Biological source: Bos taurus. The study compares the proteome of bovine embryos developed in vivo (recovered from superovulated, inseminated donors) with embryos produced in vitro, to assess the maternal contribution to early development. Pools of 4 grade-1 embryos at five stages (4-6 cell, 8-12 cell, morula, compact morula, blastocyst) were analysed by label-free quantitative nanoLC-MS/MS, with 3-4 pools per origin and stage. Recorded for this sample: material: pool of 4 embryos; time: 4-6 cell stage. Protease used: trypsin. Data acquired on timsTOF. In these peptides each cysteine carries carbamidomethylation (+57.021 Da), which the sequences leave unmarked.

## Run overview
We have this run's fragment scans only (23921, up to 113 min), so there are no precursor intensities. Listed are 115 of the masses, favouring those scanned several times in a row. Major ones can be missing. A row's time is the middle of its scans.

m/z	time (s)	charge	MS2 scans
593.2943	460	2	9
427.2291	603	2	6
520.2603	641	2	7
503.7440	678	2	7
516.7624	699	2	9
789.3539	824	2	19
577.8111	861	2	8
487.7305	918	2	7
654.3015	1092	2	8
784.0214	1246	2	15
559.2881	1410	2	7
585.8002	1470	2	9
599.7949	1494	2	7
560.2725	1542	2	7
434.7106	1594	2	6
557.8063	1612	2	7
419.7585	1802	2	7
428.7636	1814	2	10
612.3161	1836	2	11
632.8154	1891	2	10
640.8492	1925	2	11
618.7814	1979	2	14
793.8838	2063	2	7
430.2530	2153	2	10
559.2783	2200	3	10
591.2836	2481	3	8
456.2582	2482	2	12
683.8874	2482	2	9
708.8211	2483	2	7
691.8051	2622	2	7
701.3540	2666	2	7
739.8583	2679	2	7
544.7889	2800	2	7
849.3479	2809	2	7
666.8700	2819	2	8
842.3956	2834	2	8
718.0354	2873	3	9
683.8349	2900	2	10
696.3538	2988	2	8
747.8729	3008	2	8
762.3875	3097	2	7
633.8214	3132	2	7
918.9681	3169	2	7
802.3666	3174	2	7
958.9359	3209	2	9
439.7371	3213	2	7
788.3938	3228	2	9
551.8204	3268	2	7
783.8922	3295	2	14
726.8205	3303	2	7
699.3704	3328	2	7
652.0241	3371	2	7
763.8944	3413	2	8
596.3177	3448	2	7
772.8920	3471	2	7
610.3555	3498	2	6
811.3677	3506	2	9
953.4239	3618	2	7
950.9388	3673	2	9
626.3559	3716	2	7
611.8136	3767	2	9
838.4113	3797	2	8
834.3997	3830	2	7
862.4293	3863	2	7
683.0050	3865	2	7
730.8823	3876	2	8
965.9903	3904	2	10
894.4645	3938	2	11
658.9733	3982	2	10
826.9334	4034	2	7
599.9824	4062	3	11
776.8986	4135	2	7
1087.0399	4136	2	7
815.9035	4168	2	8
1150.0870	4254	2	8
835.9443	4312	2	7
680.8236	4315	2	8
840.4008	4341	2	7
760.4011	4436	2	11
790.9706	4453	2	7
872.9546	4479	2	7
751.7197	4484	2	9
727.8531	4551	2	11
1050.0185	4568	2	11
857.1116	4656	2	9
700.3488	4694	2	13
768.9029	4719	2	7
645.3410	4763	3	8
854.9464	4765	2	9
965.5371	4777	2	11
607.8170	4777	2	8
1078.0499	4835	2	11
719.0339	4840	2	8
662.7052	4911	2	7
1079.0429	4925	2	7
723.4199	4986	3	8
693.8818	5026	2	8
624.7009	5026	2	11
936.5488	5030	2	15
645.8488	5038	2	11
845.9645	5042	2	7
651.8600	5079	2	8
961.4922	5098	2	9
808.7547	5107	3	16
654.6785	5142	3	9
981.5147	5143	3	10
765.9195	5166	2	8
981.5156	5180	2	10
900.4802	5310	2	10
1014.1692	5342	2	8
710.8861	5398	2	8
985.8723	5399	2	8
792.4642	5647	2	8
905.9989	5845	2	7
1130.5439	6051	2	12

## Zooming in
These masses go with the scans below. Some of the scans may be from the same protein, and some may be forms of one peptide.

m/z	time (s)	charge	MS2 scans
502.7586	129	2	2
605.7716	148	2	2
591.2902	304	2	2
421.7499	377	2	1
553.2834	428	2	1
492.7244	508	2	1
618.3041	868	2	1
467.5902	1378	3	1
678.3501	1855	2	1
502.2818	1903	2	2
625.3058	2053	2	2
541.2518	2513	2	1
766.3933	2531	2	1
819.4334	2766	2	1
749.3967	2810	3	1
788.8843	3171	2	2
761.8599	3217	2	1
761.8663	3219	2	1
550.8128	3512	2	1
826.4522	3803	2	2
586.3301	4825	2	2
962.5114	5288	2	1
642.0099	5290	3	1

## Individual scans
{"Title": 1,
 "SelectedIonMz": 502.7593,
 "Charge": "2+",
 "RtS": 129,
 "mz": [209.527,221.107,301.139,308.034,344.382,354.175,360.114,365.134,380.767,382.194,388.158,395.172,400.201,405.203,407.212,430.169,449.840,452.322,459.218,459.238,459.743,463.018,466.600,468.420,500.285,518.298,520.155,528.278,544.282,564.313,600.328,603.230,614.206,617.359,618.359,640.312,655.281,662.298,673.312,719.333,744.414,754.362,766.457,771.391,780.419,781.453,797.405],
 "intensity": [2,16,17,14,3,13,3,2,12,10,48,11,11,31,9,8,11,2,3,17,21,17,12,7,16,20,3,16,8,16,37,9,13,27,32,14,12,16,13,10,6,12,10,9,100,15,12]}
Peak labels: 405.203 is y4+, 518.298 is y5+, 617.359 is y6+, 780.419 is y7+, 459.238 is y8++, 388.158 is b3+, 771.391 is b7+, 500.285 is y5-H2O+, 600.328 is y6-NH3+, 382.194 is y7-NH3++, 754.362 is b7-NH3+
Putative peptide: SHYVLNGSK 99%
From: Complex I assembly factor ACAD9, mitochondrial (ACAD9, A0A3Q1MP25)

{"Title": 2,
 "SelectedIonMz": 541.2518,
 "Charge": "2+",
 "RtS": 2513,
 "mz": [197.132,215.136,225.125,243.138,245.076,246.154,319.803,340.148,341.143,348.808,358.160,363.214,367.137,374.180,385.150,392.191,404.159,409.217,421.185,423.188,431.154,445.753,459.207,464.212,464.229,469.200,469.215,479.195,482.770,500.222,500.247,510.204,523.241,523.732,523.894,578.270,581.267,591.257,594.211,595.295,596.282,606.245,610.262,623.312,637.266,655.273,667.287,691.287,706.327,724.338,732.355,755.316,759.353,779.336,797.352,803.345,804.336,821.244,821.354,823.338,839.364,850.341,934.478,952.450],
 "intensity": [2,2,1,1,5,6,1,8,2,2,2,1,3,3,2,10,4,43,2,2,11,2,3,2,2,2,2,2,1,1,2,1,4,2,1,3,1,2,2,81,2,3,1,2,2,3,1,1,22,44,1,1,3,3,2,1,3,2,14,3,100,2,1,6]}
Peak labels: 246.154 is y2+, 409.217 is y3+, 595.295 is y4+, 724.338 is y5+, 839.364 is y6+, 952.450 is y7+, 358.160 is b3+, 392.191 is y3-NH3+, 578.270 is y4-NH3+, 706.327 is y5-H2O+, 821.354 is y6-H2O+, 225.125 is b2-H2O+, 340.148 is b3-H2O+, 655.273 is b5-H2O+, 215.136 is a2+, 245.076 is internal DE, 421.185 is internal WYA, 431.154 is internal DEW
Putative peptide: ELDEWYAR 99%
From: Clathrin light chain A (CLTA, P04973)

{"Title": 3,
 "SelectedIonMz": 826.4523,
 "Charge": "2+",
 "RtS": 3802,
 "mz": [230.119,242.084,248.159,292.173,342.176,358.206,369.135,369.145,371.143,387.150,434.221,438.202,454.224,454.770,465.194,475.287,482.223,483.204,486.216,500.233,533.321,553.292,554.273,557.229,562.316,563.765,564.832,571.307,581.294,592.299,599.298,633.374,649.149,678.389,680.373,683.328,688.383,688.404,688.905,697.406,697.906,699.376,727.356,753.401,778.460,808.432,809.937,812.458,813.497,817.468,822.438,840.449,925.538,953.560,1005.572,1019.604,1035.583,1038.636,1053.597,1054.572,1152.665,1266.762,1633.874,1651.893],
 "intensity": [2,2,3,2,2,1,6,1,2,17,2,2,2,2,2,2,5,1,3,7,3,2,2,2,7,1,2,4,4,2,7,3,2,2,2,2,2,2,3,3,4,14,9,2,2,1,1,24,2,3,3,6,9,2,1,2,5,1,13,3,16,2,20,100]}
Peak labels: 248.159 is y2+, 475.287 is y4+, 562.316 is y5+, 699.376 is y6+, 812.458 is y7+, 925.538 is y8+, 1053.597 is y9+, 1152.665 is y10+, 633.374 is y11++, 697.406 is y12++, 387.150 is b3+, 500.233 is b4+, 599.298 is b5+, 727.356 is b6+, 840.449 is b7+, 753.401 is b13++, 358.206 is y3-H2O+, 1035.583 is y9-H2O+, 688.404 is y12-H2O++, 369.135 is b3-H2O+, 482.223 is b4-H2O+, 483.204 is b4-NH3+, 581.294 is b5-H2O+, 822.438 is b7-H2O+, 571.307 is a5+, 1651.893 is precursor+, 688.905 is y12-H2O++ 13C, 697.906 is y12++ 13C
Putative peptide: EEQIVQLLHSVQTK 99%
From: ATP-dependent DNA/RNA helicase DHX36 (DHX36, Q05B79)

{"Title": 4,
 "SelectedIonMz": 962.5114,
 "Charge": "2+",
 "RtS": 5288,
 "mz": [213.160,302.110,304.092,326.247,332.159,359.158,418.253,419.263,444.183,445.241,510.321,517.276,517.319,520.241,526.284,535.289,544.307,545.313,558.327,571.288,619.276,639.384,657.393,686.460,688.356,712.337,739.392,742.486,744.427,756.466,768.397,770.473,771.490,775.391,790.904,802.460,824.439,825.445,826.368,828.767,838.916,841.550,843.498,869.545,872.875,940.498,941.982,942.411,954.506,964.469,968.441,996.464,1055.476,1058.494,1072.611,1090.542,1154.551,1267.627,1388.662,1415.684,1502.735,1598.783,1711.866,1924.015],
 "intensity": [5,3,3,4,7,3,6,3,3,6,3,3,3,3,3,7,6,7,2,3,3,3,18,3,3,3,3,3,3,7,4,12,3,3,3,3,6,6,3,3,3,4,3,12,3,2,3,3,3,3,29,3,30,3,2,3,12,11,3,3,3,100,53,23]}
Peak labels: 535.289 is y4+, 739.392 is y6+, 968.441 is y9+, 1055.476 is y10+, 1154.551 is y11+, 1267.627 is y12+, 1598.783 is y15+, 1711.866 is y16+, 213.160 is b2+, 326.247 is b3+, 510.321 is b5+, 657.393 is b6+, 770.473 is b7+, 869.545 is b8+, 517.276 is y4-H2O+, 1090.542 is y11-CH4SO+, 790.904 is y15-H2O++, 639.384 is b6-H2O+, 742.486 is a7+, 841.550 is a8+, 1924.015 is precursor+, 332.159 is internal PSF, 445.241 is internal LPSF, 544.307 is internal PSFLV
Putative peptide: VILPSFLVSGGDGFQM[Oxidation]IK 99%
From: 5'-nucleotidase (NT5E, Q05927)

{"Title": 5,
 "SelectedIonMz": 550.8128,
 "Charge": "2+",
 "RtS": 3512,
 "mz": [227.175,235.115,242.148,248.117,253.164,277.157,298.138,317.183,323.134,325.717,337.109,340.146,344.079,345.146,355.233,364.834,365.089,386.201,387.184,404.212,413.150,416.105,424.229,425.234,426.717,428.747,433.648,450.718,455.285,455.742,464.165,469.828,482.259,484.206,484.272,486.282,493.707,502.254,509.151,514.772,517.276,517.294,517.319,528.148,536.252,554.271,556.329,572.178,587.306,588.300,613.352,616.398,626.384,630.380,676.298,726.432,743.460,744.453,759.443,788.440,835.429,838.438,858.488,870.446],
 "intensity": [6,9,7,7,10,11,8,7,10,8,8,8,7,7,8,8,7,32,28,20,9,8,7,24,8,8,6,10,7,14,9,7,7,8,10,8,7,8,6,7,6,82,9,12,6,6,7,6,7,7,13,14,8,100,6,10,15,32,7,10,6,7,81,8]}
Peak labels: 404.212 is y3+, 517.294 is y4+, 630.380 is y5+, 743.460 is y6+, 858.488 is y7+, 386.201 is y3-H2O+, 387.184 is y3-NH3+, 613.352 is y5-NH3+, 726.432 is y6-NH3+, 340.146 is b3-H2O+, 227.175 is internal IL, 242.148 is internal LQ, 355.233 is internal LLQ, 455.285 is internal LDIL, 484.272 is internal LLQE
Putative peptide: ELDILLQEK 99%
From: ATP-dependent DNA/RNA helicase DHX36 (DHX36, Q05B79)

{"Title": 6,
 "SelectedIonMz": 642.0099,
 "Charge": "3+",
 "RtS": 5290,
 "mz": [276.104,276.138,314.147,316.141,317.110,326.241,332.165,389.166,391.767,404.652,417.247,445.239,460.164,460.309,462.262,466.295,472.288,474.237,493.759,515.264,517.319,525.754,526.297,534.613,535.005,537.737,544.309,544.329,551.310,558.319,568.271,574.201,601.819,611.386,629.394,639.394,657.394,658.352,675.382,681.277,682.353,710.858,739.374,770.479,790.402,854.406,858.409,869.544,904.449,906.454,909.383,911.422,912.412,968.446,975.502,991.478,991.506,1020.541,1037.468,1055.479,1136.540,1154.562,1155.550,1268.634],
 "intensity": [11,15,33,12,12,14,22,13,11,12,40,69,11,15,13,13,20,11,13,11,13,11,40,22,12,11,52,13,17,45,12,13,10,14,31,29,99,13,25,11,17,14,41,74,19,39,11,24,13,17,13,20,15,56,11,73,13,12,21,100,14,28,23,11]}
Same neutral mass as scan 4, in a different charge state and at about the same time. The peaks in common include scan 4's b3+, b6+, b7+, b8+, y9+, y10+ and y11+.
Peak labels: 682.353 is y5+, 739.374 is y6+, 854.406 is y7+, 911.422 is y8+, 968.446 is y9+, 1055.479 is y10+, 1154.562 is y11+, 326.241 is b3+, 657.394 is b6+, 770.479 is b7+, 869.544 is b8+, 675.382 is y6-CH4SO+, 790.402 is y7-CH4SO+, 991.478 is y10-CH4SO+, 1037.468 is y10-H2O+, 1136.540 is y11-H2O+, 904.449 is y17-NH3++, 639.394 is b6-H2O+, 317.110 is internal SGGD, 445.239 is internal LPSF, 544.309 is internal PSFLV
Putative peptide: VILPSFLVSGGDGFQM[Oxidation]IK 99%
From: 5'-nucleotidase (NT5E, Q05927)

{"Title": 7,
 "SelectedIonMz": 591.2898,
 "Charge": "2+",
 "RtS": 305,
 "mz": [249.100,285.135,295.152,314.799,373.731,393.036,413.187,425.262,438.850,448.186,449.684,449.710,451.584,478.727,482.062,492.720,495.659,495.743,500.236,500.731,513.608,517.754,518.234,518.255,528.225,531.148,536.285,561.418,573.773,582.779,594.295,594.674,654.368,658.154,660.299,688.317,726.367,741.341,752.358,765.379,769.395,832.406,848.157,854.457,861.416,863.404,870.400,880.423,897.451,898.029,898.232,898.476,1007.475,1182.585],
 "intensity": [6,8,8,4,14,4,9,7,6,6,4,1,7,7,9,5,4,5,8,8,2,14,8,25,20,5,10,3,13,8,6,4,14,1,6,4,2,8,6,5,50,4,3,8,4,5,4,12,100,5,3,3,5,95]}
Peak labels: 425.262 is y3+, 654.368 is y5+, 769.395 is y6+, 897.451 is y7+, 517.754 is y8++, 285.135 is b2+, 413.187 is b3+, 528.225 is b4+, 870.400 is b7+, 1007.475 is b8+, 295.152 is y2-NH3+, 536.285 is y4-NH3+, 752.358 is y6-NH3+, 880.423 is y7-NH3+, 582.779 is precursor-NH3++
Putative peptide: FHQDTQLHR 99%
From: Nucleotide exchange factor SIL1 (SIL1, Q32KV6)

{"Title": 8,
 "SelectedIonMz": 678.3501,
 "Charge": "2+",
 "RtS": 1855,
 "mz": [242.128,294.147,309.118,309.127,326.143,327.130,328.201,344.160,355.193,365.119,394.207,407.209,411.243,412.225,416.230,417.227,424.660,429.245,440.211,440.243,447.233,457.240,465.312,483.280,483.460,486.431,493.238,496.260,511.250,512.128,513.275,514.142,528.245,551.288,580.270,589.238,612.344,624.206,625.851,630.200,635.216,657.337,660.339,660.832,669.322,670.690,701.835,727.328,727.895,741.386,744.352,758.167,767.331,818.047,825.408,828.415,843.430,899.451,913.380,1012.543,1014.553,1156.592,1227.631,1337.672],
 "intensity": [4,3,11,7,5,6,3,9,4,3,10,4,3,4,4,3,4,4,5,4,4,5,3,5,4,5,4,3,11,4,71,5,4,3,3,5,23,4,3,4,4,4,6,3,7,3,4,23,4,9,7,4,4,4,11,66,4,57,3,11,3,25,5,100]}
Peak labels: 416.230 is y4+, 513.275 is y5+, 612.344 is y6+, 741.386 is y7+, 828.415 is y8+, 899.451 is y9+, 1012.543 is y10+, 1156.592 is y12+, 1227.631 is y13+, 344.160 is b4+, 457.240 is b5+, 744.352 is b8+, 843.430 is b9+, 496.260 is y5-NH3+, 326.143 is b4-H2O+, 327.130 is b4-NH3+, 440.211 is b5-NH3+, 511.250 is b6-NH3+, 727.328 is b8-NH3+, 825.408 is b9-H2O+, 429.245 is a5+
Putative peptide: QAGSIASEVPGPSR 99%
From: Bone morphogenetic protein 15 (BMP15, Q6PX77)

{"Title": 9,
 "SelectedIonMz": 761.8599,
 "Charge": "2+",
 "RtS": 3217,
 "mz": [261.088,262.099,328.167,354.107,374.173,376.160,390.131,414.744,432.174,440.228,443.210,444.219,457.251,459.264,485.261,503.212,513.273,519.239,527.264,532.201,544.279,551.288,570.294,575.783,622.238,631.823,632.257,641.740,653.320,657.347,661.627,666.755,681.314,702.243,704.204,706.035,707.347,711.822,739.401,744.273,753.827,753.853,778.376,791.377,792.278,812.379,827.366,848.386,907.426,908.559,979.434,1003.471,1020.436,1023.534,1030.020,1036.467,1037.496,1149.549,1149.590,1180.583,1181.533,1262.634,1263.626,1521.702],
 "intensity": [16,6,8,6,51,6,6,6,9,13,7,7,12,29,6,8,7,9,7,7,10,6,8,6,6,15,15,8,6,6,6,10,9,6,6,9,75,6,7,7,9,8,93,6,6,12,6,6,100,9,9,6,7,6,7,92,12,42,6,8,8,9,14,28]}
Peak labels: 457.251 is y4+, 544.279 is y5+, 707.347 is y6+, 778.376 is y7+, 907.426 is y8+, 1036.467 is y9+, 1149.549 is y10+, 1262.634 is y11+, 631.823 is y11++, 261.088 is b2+, 374.173 is b3+, 979.434 is b8+, 440.228 is y4-NH3+, 527.264 is y5-NH3+, 443.210 is internal IEEA, 485.261 is internal ELIE
Putative peptide: MELIEEAYSNPAR 99%
From: Poly(ADP-ribose) polymerase family member 12 (PARP12, E1B7S1)

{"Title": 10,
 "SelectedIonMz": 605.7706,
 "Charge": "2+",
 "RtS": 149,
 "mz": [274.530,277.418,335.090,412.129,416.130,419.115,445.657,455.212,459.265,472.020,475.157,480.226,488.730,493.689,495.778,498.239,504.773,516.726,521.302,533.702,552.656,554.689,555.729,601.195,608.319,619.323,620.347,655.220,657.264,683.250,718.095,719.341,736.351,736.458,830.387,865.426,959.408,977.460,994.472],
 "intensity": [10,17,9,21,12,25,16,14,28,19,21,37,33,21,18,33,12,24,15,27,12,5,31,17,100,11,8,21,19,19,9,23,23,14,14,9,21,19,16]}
Peak labels: 521.302 is y5+, 608.319 is y6+, 865.426 is y8+, 994.472 is y9+, 977.460 is y9-NH3+, 488.730 is y9-H2O++
Putative peptide: SEEEQSSSSLK 90%
From: Heterogeneous nuclear ribonucleoprotein C (HNRNPC, F6R631)

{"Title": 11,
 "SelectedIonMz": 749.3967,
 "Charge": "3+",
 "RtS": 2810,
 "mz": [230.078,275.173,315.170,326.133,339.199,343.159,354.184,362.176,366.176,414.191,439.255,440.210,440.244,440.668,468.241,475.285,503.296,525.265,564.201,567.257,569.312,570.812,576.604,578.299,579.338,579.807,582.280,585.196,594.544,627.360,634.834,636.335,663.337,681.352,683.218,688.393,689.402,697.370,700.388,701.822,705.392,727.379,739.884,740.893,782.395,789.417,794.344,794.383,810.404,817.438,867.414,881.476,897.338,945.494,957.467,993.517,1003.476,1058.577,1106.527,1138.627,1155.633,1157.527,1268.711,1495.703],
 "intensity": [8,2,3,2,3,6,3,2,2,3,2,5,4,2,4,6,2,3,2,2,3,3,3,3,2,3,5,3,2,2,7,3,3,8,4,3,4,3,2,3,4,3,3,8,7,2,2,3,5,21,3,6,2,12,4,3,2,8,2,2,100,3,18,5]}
Peak labels: -
Putative peptide: no peptide assigned
Seems to contain ions of: DNLPLQENVTVQK, charge 2, m/z 749.40; its peaks: 230.078 is b2+, 275.173 is y2+, 343.159 is b3+, 475.285 is y4+, 810.404 is b7+, 817.438 is y7+, 945.494 is y8+, 1155.633 is y10+

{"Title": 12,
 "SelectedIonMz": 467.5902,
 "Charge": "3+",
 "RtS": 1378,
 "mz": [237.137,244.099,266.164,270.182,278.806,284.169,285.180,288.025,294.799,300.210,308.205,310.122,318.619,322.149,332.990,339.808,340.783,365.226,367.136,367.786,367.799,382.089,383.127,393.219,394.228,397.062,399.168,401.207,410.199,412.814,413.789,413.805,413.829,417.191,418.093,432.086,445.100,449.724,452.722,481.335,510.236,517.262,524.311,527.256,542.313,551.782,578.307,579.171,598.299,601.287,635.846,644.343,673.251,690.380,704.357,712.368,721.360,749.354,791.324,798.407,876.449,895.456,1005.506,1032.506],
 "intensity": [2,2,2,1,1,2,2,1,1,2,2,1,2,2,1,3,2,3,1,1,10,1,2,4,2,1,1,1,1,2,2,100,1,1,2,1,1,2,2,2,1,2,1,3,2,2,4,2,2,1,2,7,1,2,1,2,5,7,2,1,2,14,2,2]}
Peak labels: 284.169 is y2+, 527.256 is y5+, 598.299 is y6+, 798.407 is y8+, 895.456 is y9+, 1032.506 is y10+, 644.343 is y13++, 270.182 is b3+, 690.380 is b7+, 510.236 is y5-NH3+
Putative peptide: LGVVHPSLADGAHK 90%
From: Complex I assembly factor ACAD9, mitochondrial (ACAD9, A0A3Q1MP25)

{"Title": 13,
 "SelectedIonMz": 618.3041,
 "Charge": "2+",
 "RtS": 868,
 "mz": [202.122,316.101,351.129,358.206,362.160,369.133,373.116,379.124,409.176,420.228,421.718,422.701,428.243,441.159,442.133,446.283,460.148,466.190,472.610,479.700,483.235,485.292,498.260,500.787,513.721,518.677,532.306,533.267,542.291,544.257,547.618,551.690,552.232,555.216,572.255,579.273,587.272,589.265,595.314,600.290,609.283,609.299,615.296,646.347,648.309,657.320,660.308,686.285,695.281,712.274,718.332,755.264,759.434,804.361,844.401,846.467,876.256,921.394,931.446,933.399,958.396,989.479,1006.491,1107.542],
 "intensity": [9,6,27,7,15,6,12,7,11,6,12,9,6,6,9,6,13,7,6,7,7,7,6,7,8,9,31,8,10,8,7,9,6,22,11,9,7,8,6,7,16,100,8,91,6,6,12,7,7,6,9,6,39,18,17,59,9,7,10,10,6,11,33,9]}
Peak labels: 532.306 is y5+, 646.347 is y6+, 759.434 is y7+, 846.467 is y8+, 1006.491 is y9+, 1107.542 is y10+, 428.243 is y4-NH3+, 989.479 is y9-NH3+, 373.116 is b3-NH3+, 460.148 is b4-NH3+, 572.255 is b5-H2O+, 686.285 is b6-H2O+, 958.396 is b9-H2O+, 202.122 is a2+, 609.299 is precursor-H2O++
Putative peptide: QTCSINSQGLK 99%
From: Poly(ADP-ribose) polymerase family member 12 (PARP12, E1B7S1)

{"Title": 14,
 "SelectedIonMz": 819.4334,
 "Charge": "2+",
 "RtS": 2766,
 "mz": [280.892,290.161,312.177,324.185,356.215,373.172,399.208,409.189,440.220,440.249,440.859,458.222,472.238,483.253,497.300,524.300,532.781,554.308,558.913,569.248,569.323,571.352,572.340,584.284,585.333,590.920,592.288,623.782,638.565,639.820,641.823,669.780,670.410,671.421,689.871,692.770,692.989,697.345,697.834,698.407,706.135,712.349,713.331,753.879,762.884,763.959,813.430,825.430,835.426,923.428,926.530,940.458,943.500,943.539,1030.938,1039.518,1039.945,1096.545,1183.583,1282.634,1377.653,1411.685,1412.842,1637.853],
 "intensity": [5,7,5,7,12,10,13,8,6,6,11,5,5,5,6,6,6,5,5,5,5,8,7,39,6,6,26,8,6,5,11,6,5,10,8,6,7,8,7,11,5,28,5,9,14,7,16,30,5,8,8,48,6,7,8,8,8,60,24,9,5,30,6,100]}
Peak labels: 312.177 is y2+, 399.208 is y3+, 584.284 is y5+, 712.349 is y6+, 825.430 is y7+, 940.458 is y8+, 1039.518 is y9+, 1096.545 is y10+, 1183.583 is y11+, 592.288 is y11++, 1282.634 is y12+, 641.823 is y12++, 1411.685 is y13+, 762.884 is y14++, 356.215 is b3+, 698.407 is b7+, 813.430 is b8+, 926.530 is b9+, 923.428 is y8-NH3+, 697.345 is y13-H2O++, 697.834 is y13-NH3++, 753.879 is y14-H2O++, 524.300 is b5-H2O+, 670.410 is a7+, 1637.853 is precursor+, 373.172 is internal EVSG
Putative peptide: ILEVSGVDLQNASHR 99%
From: InaD-like protein (PATJ, A0A3Q1MW68)

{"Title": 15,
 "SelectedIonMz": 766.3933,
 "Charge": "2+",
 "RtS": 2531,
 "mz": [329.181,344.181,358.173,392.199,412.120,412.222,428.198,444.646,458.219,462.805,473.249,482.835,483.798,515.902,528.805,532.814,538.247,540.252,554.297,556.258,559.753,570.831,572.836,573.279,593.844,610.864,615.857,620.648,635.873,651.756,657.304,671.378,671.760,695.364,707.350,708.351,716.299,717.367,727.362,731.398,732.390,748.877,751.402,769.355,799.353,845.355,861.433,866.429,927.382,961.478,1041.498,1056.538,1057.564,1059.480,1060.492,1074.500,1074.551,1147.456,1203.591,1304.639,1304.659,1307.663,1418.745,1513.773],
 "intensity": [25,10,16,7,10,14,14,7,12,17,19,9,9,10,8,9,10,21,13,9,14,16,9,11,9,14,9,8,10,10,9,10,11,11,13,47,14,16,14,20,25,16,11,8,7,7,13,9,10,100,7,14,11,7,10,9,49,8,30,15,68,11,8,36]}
Peak labels: 731.398 is y6+, 961.478 is y8+, 1074.551 is y9+, 1203.591 is y10+, 1304.659 is y11+, 329.181 is b3+, 458.219 is b4+, 1056.538 is y9-H2O+, 708.351 is y12-NH3++, 344.181 is internal TEI
Putative peptide: VQTEITEQEDLVK 90%
From: Golgin B1 (GOLGB1, A0AAA9SMB5)

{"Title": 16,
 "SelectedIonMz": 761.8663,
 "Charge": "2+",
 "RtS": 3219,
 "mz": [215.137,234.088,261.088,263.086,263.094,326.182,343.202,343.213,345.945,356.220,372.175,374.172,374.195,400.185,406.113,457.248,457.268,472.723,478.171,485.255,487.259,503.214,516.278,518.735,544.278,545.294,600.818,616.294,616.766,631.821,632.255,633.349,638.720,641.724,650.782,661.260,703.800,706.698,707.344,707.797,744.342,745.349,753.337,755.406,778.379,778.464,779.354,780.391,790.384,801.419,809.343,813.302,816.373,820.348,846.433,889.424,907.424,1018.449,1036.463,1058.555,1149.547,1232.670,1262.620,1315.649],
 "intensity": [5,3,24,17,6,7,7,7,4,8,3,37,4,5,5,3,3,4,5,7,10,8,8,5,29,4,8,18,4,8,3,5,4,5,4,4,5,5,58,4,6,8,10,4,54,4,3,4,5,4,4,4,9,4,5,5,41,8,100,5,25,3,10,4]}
Same precursor as scan 9 and at about the same time. Shared peaks include scan 9's y5+, y6+, y7+, y8+, y9+, y10+, y11+ and y11++.
Peak labels: 343.213 is y3+, 457.248 is y4+, 544.278 is y5+, 707.344 is y6+, 778.379 is y7+, 907.424 is y8+, 1036.463 is y9+, 518.735 is y9++, 1149.547 is y10+, 1262.620 is y11+, 631.821 is y11++, 261.088 is b2+, 374.172 is b3+, 487.259 is b4+, 616.294 is b5+, 745.349 is b6+, 816.373 is b7+, 326.182 is y3-NH3+, 889.424 is y8-H2O+, 1018.449 is y9-H2O+, 753.337 is precursor-NH3++, 372.175 is internal IEE, 485.255 is internal ELIE
Putative peptide: MELIEEAYSNPAR 99%
From: Poly(ADP-ribose) polymerase family member 12 (PARP12, E1B7S1)

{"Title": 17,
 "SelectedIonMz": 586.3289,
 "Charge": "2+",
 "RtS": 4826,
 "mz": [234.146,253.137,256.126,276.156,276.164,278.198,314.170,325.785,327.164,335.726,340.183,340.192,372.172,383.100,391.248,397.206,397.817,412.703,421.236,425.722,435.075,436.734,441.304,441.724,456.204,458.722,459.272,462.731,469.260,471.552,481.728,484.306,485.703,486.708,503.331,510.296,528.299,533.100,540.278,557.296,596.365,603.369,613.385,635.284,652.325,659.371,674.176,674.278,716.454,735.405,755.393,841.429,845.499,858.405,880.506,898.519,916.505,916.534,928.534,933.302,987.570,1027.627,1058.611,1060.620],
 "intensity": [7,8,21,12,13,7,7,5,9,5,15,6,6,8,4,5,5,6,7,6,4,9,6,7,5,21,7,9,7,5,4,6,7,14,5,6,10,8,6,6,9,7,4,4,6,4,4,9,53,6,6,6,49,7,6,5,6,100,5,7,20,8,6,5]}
Peak labels: 276.156 is y2+, 603.369 is y5+, 716.454 is y6+, 845.499 is y7+, 916.534 is y8+, 987.570 is y9+, 1058.611 is y10+, 256.126 is b3+, 327.164 is b4+, 456.204 is b5+, 484.306 is y4-H2O+, 898.519 is y8-H2O+, 652.325 is b7-H2O+, 314.170 is internal AEL, 441.304 is internal LTLL
Putative peptide: [Acetyl]-AAAAELTLLEK 99%
From: Eukaryotic translation elongation factor 1 epsilon-1 (EEF1E1, Q3SZ15)

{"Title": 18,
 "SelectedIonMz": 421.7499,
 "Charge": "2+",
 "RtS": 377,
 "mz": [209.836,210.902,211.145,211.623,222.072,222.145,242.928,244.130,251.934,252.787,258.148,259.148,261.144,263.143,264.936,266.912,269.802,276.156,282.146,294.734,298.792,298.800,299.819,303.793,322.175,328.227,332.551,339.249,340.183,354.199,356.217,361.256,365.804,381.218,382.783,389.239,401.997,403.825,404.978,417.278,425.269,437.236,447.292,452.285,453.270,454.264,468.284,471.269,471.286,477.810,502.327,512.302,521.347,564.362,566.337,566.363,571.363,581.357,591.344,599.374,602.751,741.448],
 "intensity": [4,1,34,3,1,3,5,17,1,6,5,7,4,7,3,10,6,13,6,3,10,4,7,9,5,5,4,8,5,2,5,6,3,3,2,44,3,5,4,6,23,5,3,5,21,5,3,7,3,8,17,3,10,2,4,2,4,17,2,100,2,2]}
Peak labels: 276.156 is y2+, 389.239 is y3+, 599.374 is y5+, 244.130 is b2+, 454.264 is b4+, 258.148 is y2-H2O+, 468.284 is y4-H2O+, 581.357 is y5-H2O+, 340.183 is b3-NH3+, 437.236 is b4-NH3+, 211.145 is internal LP, 453.270 is internal LPLE
Putative peptide: DKLPLEK 50%; DKPLLEK 5%; other 45%
The peaks leave doubt about the order of one residue pair.
From: Histone acetyltransferase (KAT2B, A0A3Q1MLT2), if the peptide is right

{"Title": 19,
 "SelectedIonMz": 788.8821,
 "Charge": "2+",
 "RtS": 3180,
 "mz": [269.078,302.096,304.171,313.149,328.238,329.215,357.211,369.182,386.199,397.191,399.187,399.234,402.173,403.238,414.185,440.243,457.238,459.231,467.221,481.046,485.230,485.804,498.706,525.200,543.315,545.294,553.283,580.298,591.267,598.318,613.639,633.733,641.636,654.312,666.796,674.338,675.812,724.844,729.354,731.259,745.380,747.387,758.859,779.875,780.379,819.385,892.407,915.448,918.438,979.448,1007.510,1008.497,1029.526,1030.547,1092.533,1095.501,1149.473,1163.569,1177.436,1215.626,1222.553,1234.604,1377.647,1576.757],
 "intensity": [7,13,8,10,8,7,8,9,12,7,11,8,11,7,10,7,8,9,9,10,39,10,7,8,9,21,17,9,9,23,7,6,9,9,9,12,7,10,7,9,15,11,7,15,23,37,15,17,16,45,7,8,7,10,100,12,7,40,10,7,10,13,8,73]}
Peak labels: 545.294 is y4+, 674.338 is y5+, 745.380 is y6+, 892.407 is y7+, 979.448 is y8+, 1092.533 is y9+, 1163.569 is y10+, 1234.604 is y11+, 485.230 is b6+, 598.318 is b7+, 399.234 is y3-NH3+, 915.448 is y8-CH4SO+, 467.221 is b6-H2O+, 580.298 is b7-H2O+, 457.238 is a6+, 779.875 is precursor-H2O++, 780.379 is precursor-NH3++, 1576.757 is precursor+
Putative peptide: AAAEAALSM[Oxidation]AEEQIR 99%
From: Golgin B1 (GOLGB1, A0AAA9SMB5)

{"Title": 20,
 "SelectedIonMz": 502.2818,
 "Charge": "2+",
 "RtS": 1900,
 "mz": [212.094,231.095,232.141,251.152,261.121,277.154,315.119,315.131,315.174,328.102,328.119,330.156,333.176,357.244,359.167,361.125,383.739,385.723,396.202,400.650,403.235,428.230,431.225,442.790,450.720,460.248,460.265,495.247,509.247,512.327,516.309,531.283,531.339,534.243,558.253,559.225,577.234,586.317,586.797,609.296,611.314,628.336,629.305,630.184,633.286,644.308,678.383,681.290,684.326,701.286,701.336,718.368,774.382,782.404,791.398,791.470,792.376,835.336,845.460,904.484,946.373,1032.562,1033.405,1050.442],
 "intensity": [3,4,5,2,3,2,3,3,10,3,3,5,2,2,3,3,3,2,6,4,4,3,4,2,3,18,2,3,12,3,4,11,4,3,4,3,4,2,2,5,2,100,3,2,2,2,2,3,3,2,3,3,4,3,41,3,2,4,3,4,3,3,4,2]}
Peak labels: 232.141 is y2+, 460.248 is y4+, 531.283 is y5+, 628.336 is y6+, 791.398 is y7+, 396.202 is y7++, 904.484 is y8+, 611.314 is y6-NH3+, 261.121 is internal YP, 277.154 is internal LY, 431.225 is internal YPAV
Putative peptide: VLYPAVEGR 99%
From: 5'-nucleotidase (NT5E, Q05927)

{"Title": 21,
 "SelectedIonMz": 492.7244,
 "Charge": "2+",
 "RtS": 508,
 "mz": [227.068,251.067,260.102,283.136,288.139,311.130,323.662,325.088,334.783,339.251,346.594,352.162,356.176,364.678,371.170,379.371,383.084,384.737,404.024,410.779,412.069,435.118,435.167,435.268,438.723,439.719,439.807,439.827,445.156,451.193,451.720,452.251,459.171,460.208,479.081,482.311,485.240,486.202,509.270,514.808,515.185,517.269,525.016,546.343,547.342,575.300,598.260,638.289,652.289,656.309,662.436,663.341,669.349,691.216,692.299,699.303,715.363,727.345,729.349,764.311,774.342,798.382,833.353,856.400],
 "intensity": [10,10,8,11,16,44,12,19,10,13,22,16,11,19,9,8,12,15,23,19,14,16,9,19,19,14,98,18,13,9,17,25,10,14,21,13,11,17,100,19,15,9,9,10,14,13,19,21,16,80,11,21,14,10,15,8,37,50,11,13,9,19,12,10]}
Peak labels: 452.251 is y4+, 509.270 is y5+, 656.309 is y6+, 727.345 is y7+, 798.382 is y8+, 638.289 is y6-H2O+, 515.185 is b6-H2O+, 774.342 is b9-CH4SO+
Putative peptide: EGAAM[Oxidation]GFTGK 99%
From: Citramalyl-CoA lyase, mitochondrial (CLYBL, A6QL68)

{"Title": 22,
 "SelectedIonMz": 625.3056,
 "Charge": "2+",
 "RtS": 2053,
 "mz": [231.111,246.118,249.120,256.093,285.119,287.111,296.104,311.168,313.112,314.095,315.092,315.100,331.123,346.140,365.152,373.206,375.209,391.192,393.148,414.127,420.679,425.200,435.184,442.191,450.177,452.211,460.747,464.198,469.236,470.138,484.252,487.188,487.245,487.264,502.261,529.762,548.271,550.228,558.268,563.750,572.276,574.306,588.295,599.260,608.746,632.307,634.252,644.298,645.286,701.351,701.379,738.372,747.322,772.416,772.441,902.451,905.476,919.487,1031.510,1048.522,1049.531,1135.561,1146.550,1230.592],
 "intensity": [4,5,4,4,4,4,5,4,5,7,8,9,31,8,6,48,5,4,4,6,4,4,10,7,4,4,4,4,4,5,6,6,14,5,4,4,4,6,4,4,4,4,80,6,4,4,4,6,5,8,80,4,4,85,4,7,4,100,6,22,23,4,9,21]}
Peak labels: 373.206 is y3+, 487.245 is y4+, 588.295 is y5+, 701.379 is y6+, 772.416 is y7+, 919.487 is y8+, 1048.522 is y9+, 1135.561 is y10+, 331.123 is b3+, 469.236 is y4-H2O+, 902.451 is y8-NH3+, 313.112 is b3-H2O+, 314.095 is b3-NH3+, 644.298 is b6-H2O+, 645.286 is b6-NH3+, 435.184 is internal SEFA, 442.191 is internal TNPE, 1049.531 is y9+ 13C
Putative peptide: NSEFALTNPEK 99%
From: Nucleotide exchange factor SIL1 (SIL1, Q32KV6)

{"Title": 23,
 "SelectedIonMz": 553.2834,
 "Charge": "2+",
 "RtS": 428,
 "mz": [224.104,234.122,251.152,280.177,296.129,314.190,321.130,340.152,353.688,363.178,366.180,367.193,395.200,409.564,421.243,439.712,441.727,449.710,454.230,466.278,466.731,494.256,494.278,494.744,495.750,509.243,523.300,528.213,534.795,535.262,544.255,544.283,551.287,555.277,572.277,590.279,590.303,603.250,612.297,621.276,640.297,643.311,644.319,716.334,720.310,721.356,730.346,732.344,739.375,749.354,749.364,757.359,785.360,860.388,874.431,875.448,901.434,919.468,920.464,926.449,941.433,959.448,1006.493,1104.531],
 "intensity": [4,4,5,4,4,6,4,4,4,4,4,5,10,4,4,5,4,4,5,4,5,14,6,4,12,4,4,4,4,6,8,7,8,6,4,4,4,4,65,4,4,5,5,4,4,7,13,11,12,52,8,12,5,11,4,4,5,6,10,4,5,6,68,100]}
Peak labels: 367.193 is y3+, 454.230 is y4+, 555.277 is y5+, 612.297 is y6+, 749.354 is y7+, 919.468 is y9+, 1006.493 is y10+, 494.278 is b5+, 551.287 is b6+, 739.375 is b8+, 959.448 is b10+, 732.344 is y7-NH3+, 366.180 is y7-H2O++, 494.744 is y10-H2O++, 721.356 is b8-H2O+, 941.433 is b10-H2O+, 466.278 is a5+, 523.300 is a6+, 544.283 is precursor-H2O++, 251.152 is internal LH, 395.200 is internal SGLH
Putative peptide: VSGLHGTSYGK 99%
From: Poly(ADP-ribose) polymerase family member 12 (PARP12, E1B7S1)

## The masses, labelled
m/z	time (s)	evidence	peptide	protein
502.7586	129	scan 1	SHYVLNGSK	ACAD9
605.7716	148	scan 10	SEEEQSSSSLK	HNRNPC
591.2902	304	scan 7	FHQDTQLHR	SIL1
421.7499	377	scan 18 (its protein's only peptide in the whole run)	DKLPLEK (only a guess)	KAT2B, if the peptide is right (rests on one peptide)
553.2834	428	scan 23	VSGLHGTSYGK	PARP12
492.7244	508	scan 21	EGAAM[Oxidation]GFTGK	CLYBL
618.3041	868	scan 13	QTCSINSQGLK	PARP12
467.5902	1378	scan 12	LGVVHPSLADGAHK	ACAD9
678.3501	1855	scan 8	QAGSIASEVPGPSR	BMP15
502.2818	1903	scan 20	VLYPAVEGR	NT5E
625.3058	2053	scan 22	NSEFALTNPEK	SIL1
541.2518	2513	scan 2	ELDEWYAR	CLTA
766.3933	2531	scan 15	VQTEITEQEDLVK	GOLGB1
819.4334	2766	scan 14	ILEVSGVDLQNASHR	PATJ
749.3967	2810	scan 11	unlabelled	-
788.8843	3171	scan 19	AAAEAALSM[Oxidation]AEEQIR	GOLGB1
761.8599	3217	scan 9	MELIEEAYSNPAR	PARP12
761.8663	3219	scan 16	MELIEEAYSNPAR	PARP12
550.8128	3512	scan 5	ELDILLQEK	DHX36
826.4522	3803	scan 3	EEQIVQLLHSVQTK	DHX36
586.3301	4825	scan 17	[Acetyl]-AAAAELTLLEK	EEF1E1
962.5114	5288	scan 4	VILPSFLVSGGDGFQM[Oxidation]IK	NT5E
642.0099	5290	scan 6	VILPSFLVSGGDGFQM[Oxidation]IK	NT5E

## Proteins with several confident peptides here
- Scans 1 and 12: 2 peptides of Complex I assembly factor ACAD9, mitochondrial (ACAD9, A0A3Q1MP25). These scans cover residues 202-210 and 486-499 of its 620 residues.
- Scans 3 and 5: 2 peptides of ATP-dependent DNA/RNA helicase DHX36 (DHX36, Q05B79). These scans cover residues 95-108 and 954-962 of its 1010 residues.
- Scans 4, 6 and 20: 2 peptides of 5'-nucleotidase (NT5E, Q05927). These scans cover residues 495-512 and 537-545 of its 574 residues.
- Scans 7 and 22: 2 peptides of Nucleotide exchange factor SIL1 (SIL1, Q32KV6). These scans cover residues 34-44 and 413-421 of its 462 residues.
- Scans 9, 13, 16 and 23: 3 peptides of Poly(ADP-ribose) polymerase family member 12 (PARP12, E1B7S1). These scans cover residues 316-328, 473-483 and 584-594 of its 702 residues.
- Scans 15 and 19: 2 peptides of Golgin B1 (GOLGB1, A0AAA9SMB5). These scans cover residues 1435-1447 and 3179-3193 of its 3273 residues.